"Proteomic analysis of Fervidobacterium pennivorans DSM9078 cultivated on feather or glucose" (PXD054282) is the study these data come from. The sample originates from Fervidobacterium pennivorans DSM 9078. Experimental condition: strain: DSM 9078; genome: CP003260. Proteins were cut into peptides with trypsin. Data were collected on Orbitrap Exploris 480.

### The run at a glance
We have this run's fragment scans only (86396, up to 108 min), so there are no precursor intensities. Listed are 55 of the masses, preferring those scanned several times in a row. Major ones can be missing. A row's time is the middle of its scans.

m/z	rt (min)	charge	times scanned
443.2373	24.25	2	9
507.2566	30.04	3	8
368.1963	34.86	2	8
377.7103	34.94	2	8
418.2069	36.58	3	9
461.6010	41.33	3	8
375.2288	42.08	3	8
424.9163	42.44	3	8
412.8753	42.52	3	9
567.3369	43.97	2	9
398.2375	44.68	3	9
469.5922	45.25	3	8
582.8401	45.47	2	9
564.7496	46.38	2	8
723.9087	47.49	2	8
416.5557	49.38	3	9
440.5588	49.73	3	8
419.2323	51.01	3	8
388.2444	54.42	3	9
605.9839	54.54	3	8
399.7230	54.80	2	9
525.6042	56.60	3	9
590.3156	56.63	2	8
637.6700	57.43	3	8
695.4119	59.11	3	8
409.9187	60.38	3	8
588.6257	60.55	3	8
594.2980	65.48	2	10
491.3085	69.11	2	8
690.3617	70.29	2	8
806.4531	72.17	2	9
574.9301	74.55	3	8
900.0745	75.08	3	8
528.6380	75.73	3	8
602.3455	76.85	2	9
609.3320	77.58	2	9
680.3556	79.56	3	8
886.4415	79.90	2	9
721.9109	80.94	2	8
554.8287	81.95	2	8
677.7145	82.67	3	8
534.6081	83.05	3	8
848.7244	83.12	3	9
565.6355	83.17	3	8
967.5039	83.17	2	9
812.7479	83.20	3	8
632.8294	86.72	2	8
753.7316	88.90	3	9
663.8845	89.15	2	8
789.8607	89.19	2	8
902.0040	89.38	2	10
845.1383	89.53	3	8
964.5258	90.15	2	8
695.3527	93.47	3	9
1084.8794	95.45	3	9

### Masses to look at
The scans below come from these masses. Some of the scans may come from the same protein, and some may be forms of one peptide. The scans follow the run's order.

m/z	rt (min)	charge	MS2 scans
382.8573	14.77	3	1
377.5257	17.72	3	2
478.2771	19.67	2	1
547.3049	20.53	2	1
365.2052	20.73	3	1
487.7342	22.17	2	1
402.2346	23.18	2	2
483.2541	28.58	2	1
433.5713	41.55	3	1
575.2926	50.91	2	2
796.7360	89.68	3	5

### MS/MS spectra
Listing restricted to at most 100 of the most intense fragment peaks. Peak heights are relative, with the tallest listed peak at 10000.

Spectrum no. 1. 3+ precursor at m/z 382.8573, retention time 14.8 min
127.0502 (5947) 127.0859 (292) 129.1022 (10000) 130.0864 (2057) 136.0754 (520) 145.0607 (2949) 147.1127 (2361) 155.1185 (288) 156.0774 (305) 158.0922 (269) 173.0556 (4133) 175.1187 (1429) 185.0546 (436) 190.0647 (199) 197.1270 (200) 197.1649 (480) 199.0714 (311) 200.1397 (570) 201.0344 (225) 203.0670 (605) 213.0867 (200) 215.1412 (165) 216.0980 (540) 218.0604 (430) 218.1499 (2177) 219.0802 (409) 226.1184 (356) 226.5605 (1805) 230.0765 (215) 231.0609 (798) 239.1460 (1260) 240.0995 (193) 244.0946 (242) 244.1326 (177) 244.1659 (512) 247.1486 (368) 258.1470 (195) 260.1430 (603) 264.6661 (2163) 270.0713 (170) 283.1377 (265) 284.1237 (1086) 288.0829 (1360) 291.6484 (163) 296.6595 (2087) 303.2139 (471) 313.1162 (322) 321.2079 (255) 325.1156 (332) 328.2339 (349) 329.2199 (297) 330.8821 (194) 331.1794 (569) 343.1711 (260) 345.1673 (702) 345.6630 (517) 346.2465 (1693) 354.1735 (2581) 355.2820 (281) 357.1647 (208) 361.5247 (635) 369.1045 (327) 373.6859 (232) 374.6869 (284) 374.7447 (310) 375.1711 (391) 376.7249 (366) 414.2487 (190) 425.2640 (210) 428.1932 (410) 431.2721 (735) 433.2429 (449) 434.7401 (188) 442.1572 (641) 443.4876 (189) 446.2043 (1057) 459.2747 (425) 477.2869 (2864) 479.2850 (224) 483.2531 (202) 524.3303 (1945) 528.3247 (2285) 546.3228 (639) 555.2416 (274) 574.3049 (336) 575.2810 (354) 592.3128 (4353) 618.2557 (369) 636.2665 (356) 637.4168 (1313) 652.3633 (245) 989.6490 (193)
Hits:
  M(+15.99)DNELPQKR	0.90
Ions assigned: 528.3247 is y4, 264.6661 is y4(2+), 175.1187 is y1, 431.2721 is y3, 442.1572 is b4-64, 361.5247 is precursor-64(3+), 303.2139 is y2, 376.7249 is y6-18(2+), 313.1162 is b3-64, 199.0714 is b2-64, 555.2416 is b5-64, 158.0922 is y1-17, 321.2079 is y5(2+), 414.2487 is y3-17

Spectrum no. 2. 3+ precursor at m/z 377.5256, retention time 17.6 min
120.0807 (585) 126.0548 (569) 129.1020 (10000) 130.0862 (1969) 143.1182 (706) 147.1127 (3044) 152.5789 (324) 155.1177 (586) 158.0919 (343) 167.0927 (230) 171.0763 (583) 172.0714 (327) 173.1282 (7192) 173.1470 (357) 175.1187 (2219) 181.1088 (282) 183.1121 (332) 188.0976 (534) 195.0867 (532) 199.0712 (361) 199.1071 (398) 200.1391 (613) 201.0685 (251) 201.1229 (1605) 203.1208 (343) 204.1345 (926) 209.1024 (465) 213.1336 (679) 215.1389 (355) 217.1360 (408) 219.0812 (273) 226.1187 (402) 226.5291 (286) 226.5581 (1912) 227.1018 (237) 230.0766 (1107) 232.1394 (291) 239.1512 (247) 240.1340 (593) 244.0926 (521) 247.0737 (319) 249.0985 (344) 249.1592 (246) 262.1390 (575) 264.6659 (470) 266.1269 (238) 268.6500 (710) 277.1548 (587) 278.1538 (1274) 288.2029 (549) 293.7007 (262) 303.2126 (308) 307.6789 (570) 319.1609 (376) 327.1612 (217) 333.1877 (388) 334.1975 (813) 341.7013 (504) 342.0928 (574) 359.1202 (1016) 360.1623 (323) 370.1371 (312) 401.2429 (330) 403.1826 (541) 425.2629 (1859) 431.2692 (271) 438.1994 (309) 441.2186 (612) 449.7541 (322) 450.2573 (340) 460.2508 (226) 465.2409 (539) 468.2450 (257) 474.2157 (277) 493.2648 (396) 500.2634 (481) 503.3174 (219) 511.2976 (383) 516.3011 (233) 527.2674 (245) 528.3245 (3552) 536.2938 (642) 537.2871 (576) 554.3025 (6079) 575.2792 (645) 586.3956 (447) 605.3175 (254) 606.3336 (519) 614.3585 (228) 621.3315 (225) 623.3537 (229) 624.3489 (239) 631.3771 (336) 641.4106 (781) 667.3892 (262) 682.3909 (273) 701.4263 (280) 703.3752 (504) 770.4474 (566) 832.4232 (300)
Compared with scan 1, this peptide measures about 16.00 Da lighter. Recurring here: scan 1's y1, y2, y3, y4 and y4(2+).
Hits:
  MDNELPQKR	0.90
Ions assigned: 528.3245 is y4, 175.1187 is y1, 641.4106 is y5, 770.4474 is y6, 500.2634 is y8(2+), 264.6659 is y4(2+), 511.2976 is y4-17, 158.0919 is y1-17, 247.0737 is b2, 303.2126 is y2, 219.0812 is a2, 431.2692 is y3

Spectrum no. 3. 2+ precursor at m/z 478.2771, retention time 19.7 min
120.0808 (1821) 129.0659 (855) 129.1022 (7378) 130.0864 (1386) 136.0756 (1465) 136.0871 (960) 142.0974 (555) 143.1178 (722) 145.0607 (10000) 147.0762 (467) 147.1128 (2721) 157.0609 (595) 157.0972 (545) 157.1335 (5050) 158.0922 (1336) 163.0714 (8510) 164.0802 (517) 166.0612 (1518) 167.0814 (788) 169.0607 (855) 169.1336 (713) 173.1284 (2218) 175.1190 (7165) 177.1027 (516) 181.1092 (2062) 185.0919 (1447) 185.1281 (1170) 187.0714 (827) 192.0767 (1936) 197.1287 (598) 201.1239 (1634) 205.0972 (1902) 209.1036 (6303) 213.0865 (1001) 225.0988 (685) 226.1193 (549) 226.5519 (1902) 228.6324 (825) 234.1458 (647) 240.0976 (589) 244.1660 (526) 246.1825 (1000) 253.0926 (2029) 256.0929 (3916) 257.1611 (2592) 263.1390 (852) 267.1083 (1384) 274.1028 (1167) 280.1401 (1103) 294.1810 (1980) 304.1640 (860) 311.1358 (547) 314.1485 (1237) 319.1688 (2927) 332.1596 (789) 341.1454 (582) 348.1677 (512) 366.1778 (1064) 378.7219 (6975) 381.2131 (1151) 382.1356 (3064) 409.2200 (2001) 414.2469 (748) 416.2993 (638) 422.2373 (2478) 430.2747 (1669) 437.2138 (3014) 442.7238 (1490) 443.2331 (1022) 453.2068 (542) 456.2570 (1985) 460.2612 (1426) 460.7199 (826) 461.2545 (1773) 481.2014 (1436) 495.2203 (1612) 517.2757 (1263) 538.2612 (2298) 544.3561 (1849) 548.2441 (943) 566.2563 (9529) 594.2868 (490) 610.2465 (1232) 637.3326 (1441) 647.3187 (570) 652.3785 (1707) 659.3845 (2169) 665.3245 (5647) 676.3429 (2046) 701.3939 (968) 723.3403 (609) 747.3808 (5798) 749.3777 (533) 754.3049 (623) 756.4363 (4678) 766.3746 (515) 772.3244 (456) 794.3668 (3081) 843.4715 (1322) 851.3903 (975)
Hits: not identified

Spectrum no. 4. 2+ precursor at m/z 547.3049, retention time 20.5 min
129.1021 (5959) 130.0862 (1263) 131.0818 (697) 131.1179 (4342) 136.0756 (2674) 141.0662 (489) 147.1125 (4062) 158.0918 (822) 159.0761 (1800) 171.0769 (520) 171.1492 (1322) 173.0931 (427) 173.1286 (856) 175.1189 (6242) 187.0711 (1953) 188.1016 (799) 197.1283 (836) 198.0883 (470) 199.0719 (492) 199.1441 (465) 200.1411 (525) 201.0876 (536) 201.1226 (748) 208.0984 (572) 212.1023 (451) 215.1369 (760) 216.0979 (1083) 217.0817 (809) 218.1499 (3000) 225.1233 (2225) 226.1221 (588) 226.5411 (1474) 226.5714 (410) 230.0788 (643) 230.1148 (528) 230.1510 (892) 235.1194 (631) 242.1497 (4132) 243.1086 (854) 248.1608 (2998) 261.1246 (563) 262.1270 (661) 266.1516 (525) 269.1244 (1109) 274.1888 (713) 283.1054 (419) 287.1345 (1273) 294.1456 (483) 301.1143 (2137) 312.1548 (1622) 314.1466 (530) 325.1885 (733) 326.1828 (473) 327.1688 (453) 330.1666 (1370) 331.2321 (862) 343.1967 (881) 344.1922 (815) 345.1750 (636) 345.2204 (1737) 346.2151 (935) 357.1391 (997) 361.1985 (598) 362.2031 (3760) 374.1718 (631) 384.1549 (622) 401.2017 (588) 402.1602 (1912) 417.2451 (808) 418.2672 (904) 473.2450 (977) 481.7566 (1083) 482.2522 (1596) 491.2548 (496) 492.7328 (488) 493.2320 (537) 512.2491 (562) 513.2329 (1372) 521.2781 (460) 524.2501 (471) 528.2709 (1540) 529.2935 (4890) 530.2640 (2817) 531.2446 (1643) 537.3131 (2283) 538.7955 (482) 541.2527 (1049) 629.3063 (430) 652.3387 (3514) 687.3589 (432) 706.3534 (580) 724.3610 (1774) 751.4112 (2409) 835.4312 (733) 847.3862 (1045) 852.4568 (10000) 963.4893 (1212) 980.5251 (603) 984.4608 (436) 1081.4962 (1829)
Hits:
  LQTVDAYRK	0.99
Ions assigned: 852.4568 is y7, 129.1021 is y1-18, 242.1497 is b2, 147.1125 is y1, 652.3387 is y5, 136.0756 is Imm-Y, 751.4112 is y6, 537.3131 is y4, 225.1233 is b2-17, 482.2522 is y8-17(2+), 130.0862 is y1-17, 963.4893 is y8-17, 481.7566 is y8-18(2+), 343.1967 is b3, 325.1885 is b3-18, 835.4312 is y7-17

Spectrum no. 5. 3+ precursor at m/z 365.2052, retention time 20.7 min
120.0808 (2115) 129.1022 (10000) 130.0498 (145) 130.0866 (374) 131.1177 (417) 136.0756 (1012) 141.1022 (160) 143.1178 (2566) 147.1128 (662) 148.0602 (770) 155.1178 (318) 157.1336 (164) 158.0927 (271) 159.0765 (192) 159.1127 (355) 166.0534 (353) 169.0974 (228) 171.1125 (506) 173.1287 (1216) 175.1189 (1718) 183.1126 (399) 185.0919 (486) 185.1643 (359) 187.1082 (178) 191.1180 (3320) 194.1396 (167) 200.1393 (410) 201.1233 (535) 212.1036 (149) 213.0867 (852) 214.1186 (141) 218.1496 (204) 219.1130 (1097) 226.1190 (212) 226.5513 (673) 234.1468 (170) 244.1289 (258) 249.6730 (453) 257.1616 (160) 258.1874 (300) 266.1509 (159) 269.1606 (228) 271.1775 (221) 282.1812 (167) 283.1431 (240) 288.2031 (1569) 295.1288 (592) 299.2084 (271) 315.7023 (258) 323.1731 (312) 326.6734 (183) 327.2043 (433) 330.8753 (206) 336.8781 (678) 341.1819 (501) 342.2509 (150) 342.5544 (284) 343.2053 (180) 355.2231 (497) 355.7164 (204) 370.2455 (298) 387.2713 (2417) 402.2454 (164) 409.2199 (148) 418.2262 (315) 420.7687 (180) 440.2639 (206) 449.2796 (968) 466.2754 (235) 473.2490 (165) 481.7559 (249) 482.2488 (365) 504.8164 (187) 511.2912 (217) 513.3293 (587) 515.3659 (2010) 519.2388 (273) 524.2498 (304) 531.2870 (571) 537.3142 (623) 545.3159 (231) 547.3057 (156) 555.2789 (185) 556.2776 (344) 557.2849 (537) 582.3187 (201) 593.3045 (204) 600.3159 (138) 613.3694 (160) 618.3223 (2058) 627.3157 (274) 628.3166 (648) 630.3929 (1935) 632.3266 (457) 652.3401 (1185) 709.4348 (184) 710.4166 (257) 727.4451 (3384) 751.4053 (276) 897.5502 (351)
The same neutral mass as scan 4, in a different charge state and at about the same time. Recurring here: that scan's y1, y4, y5 and y6.
Hits:
  LQTVDAYRK	0.90
Ions assigned: 129.1022 is y1-18, 652.3401 is y5, 136.0756 is Imm-Y, 147.1128 is y1, 537.3142 is y4, 557.2849 is b5, 130.0866 is y1-17, 482.2488 is y8-17(2+), 751.4053 is y6, 481.7559 is y8-18(2+), 466.2754 is y3, 269.1606 is y4(2+), 326.6734 is y5(2+), 547.3057 is precursor(2+)

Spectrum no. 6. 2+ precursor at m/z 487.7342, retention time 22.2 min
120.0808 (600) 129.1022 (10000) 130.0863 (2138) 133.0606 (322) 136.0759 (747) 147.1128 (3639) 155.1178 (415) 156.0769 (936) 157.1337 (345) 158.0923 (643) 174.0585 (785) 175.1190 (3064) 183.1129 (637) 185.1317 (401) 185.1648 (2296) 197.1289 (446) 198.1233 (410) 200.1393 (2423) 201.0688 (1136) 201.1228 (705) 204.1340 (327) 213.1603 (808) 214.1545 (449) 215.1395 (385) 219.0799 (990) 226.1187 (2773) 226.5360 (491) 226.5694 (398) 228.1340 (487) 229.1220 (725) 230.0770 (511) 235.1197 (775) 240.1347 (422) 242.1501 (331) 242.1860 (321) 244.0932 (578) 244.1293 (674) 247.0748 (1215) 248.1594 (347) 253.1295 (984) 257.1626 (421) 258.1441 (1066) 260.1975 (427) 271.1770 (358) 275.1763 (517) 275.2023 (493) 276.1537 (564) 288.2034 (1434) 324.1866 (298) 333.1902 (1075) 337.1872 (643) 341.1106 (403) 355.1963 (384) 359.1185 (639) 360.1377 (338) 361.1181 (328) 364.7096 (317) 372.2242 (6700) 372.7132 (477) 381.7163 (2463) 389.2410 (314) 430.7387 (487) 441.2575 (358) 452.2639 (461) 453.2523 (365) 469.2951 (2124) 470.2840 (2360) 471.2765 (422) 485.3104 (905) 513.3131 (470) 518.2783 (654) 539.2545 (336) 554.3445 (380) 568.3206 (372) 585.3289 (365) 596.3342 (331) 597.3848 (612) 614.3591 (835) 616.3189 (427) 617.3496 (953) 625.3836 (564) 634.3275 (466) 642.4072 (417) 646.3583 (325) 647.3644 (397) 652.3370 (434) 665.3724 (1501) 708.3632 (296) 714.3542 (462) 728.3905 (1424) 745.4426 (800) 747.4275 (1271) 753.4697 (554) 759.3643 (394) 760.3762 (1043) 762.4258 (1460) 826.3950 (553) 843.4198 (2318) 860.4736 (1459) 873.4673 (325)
Relative to scan 2, the neutral mass is about 156.10 Da lighter. Shared peaks include that scan's b2. Moved by the same mass: that scan's y2 to 147.1128 (y1 here), y4 to 372.2242 (y3 here), y5 to 485.3104 (y4 here).
Hits:
  MDNELPQK	0.99
Ions assigned: 129.1022 is y1-18, 372.2242 is y3, 147.1128 is y1, 843.4198 is y7, 130.0863 is y1-17, 728.3905 is y6, 247.0748 is b2, 258.1441 is y2-17, 219.0799 is a2, 485.3104 is y4, 359.1185 is DNE internal, 826.3950 is y7-17, 257.1626 is y2-18, 341.1106 is DNE-18 internal, 355.1963 is y3-17, 596.3342 is y5-18, 361.1181 is b3
Probable second peptide in the scan: IDKVELEK, 2+, precursor 487.28. Ions: 276.1537 is y2, 389.2410 is y3, 518.2783 is y4, 585.3289 is b5, 617.3496 is y5, 745.4426 is y6, 860.4736 is y7

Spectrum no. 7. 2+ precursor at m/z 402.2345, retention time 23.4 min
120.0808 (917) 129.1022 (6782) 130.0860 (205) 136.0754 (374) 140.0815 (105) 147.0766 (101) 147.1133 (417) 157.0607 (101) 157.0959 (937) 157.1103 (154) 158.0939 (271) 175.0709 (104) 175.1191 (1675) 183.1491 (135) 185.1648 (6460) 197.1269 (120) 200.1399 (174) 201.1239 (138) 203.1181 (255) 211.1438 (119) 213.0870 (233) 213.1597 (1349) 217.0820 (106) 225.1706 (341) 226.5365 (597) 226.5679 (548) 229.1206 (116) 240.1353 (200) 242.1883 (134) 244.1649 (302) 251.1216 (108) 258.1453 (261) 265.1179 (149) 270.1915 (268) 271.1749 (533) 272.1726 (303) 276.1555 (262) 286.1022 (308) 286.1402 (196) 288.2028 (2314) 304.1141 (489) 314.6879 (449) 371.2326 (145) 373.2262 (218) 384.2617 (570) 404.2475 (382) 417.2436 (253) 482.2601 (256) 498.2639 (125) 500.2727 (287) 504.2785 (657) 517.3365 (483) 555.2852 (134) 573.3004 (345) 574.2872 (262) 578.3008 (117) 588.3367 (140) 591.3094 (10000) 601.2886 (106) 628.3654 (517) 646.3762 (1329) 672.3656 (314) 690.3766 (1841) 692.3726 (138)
Hits:
  LVSSEIR	0.98
Ions assigned: 591.3094 is y5, 185.1648 is a2, 288.2028 is y2, 690.3766 is y6, 175.1191 is y1, 213.1597 is b2, 504.2785 is y4, 271.1749 is y2-17, 304.1141 is SSE internal, 573.3004 is y5-18, 672.3656 is y6-18, 286.1022 is SSE-18 internal, 158.0939 is y1-17, 270.1915 is y2-18, 574.2872 is y5-17, 417.2436 is y3, 217.0820 is SE internal, 175.0709 is SS internal, 147.0766 is SS-28 internal, 157.0607 is SS-18 internal

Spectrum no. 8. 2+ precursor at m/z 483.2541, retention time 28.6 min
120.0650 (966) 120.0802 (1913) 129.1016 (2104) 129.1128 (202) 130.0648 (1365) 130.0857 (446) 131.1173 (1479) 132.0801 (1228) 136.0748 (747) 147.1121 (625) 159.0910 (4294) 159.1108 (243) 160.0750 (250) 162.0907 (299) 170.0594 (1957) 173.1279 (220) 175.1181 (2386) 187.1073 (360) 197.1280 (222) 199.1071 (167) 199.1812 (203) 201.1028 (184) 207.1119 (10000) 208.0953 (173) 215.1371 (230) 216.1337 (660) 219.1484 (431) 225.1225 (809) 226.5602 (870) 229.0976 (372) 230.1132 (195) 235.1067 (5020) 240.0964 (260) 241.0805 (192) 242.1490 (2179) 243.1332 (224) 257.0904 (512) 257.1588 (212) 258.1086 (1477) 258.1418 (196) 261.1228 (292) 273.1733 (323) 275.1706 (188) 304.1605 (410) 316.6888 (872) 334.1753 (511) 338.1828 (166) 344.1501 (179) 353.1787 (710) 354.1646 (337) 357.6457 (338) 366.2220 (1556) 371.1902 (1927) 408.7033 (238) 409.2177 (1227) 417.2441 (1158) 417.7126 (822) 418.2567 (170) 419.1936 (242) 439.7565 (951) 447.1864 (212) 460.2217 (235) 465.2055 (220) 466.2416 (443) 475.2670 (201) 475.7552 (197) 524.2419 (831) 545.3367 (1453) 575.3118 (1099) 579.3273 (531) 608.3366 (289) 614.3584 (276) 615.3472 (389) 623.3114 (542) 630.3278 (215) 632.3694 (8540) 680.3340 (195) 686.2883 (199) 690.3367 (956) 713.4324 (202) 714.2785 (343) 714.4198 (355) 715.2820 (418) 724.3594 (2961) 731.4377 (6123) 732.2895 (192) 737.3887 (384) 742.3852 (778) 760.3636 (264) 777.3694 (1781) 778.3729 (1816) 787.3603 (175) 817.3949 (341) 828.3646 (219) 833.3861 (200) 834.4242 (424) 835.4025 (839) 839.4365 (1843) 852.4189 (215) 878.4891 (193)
Compared with scan 5, this peptide measures about 128.10 Da lighter. Moved by the same mass: that scan's y3 to 338.1828 (y2 here), y4 to 409.2177 (y3 here), y5 to 524.2419 (y4 here), y6 to 623.3114 (y5 here).
Hits:
  LQTVDAYR	0.99
Ions assigned: 724.3594 is y6, 175.1181 is y1, 242.1490 is b2, 409.2177 is y3, 524.2419 is y4, 225.1225 is b2-17, 136.0748 is Imm-Y, 623.3114 is y5, 852.4189 is y7, 129.1128 is Imm-R, 338.1828 is y2
Probable second peptide in the scan: SFVSKLER, 2+, precursor 483.27. Ions: 235.1067 is b2, 304.1605 is y2, 334.1753 is b3, 417.2441 is y3, 545.3367 is y4, 632.3694 is y5, 731.4377 is y6

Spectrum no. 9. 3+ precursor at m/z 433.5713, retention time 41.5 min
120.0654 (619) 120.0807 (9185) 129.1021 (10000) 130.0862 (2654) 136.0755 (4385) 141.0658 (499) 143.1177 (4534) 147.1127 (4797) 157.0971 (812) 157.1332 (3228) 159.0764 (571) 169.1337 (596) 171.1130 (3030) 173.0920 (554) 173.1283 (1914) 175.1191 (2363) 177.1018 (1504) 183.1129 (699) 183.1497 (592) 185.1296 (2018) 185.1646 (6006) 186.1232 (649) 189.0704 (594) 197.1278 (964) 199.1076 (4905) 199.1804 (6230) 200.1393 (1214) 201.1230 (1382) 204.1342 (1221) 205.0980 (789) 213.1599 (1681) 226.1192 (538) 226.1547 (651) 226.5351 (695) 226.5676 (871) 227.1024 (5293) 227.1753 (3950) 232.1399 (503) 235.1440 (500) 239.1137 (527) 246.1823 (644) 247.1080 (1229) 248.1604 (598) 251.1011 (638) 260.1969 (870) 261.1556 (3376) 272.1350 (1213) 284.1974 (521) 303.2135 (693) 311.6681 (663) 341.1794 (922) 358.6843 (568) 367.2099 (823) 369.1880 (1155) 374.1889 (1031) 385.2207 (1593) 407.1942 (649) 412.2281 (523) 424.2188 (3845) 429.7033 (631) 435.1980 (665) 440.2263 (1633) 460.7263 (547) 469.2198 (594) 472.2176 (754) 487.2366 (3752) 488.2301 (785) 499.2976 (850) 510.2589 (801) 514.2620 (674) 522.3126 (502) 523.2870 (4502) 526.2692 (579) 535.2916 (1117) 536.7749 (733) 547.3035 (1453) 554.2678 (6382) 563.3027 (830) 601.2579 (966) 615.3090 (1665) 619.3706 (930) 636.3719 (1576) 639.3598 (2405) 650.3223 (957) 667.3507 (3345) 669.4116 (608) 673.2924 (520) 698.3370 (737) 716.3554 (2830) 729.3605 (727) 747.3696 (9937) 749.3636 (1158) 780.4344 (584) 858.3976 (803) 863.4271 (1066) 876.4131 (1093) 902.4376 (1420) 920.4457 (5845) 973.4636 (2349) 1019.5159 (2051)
Hits:
  ILVPEPDKMEK	0.99
Ions assigned: 129.1021 is y1-18, 747.3696 is y6, 199.1804 is a2, 147.1127 is y1, 227.1753 is b2, 487.2366 is y8(2+), 130.0862 is y1-17, 973.4636 is y8, 535.2916 is y4, 876.4131 is y7, 374.1889 is y6(2+), 650.3223 is y5, 341.1794 is PDK internal, 858.3976 is y7-18, 536.7749 is y9(2+), 729.3605 is y6-18, 407.1942 is y3, 429.7033 is y7-18(2+)

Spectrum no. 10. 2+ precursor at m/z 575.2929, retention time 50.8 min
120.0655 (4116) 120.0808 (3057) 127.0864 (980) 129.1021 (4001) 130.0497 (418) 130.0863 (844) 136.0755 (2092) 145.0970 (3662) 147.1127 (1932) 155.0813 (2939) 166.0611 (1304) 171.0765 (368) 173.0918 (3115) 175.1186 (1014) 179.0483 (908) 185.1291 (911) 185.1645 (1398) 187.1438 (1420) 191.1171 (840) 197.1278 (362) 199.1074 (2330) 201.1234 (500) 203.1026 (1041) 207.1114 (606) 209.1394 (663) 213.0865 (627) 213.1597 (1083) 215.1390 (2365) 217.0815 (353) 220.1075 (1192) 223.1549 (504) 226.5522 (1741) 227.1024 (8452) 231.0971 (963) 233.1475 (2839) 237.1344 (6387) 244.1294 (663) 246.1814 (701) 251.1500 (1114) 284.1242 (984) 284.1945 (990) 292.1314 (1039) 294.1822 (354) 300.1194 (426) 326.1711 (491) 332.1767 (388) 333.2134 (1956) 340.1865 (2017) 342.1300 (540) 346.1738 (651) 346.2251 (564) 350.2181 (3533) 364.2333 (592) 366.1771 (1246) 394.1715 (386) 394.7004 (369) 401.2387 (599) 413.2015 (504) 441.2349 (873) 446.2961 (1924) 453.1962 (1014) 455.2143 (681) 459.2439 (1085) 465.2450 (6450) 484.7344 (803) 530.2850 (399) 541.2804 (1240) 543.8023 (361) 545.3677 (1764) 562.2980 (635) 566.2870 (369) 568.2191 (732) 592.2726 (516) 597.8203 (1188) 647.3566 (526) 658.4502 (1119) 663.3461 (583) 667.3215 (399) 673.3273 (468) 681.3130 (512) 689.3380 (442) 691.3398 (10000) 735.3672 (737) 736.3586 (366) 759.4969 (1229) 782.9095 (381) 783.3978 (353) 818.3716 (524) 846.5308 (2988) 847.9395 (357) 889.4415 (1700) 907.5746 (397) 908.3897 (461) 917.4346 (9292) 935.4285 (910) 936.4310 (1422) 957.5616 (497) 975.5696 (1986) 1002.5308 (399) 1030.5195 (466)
Hits: not identified
Some peaks fit a peptide that may have been co-isolated: ATESTLVLSVK, 2+, precursor 574.33. Ions: 147.1127 is y1, 173.0918 is b2, 246.1814 is y2, 333.2134 is y3, 446.2961 is y4, 545.3677 is y5, 658.4502 is y6, 759.4969 is y7, 846.5308 is y8, 975.5696 is y9

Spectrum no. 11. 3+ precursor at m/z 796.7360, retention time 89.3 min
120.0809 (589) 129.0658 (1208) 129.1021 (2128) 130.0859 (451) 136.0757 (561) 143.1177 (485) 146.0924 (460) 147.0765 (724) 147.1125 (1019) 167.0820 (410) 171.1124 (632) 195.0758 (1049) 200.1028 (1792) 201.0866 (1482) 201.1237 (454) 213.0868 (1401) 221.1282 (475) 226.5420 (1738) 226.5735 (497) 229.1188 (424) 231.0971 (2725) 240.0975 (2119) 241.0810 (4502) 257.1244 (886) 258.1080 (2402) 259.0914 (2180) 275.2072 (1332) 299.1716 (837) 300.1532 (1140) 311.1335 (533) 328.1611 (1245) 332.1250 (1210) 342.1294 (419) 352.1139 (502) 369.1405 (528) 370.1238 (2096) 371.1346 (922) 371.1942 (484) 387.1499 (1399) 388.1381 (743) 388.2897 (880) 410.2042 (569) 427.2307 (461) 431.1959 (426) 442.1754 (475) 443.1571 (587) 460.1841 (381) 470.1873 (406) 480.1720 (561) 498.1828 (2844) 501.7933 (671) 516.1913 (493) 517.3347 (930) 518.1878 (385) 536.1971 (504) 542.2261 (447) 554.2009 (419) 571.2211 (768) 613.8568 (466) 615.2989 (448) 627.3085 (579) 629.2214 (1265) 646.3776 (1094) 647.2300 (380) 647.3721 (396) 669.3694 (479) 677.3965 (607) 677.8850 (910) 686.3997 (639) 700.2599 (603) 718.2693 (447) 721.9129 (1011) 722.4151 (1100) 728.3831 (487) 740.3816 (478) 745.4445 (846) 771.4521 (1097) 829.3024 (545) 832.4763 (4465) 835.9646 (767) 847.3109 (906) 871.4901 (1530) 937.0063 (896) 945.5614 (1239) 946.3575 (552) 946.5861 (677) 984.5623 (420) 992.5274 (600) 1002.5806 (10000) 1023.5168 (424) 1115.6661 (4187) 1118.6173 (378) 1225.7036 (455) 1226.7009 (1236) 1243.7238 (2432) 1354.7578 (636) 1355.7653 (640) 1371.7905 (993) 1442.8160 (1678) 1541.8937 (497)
Hits: no peptide assigned

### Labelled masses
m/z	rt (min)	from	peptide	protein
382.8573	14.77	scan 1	M(+15.99)DNELPQKR	Arabinose efflux permease family protein (H9UAL3)
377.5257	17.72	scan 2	MDNELPQKR	Arabinose efflux permease family protein (H9UAL3)
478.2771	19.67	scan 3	unassigned	-
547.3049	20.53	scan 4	LQTVDAYRK	Arabinose efflux permease family protein (H9UAL3)
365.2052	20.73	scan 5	LQTVDAYRK	Arabinose efflux permease family protein (H9UAL3)
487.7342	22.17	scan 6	MDNELPQK	Arabinose efflux permease family protein (H9UAL3)
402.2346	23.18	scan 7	LVSSEIR	Arabinose efflux permease family protein (H9UAL3)
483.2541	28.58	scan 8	LQTVDAYR	Arabinose efflux permease family protein (H9UAL3)
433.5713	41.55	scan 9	ILVPEPDKMEK	Arabinose efflux permease family protein (H9UAL3)
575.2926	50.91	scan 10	unassigned	-
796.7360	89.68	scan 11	unassigned	-

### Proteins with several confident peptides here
- Scans 1, 2, 4, 5, 6, 7, 8 and 9: 6 peptides of Arabinose efflux permease family protein (Ferpe_0416, H9UAL3). These scans cover residues 8-16, 175-183, 204-214 and 340-346 of its 407 residues.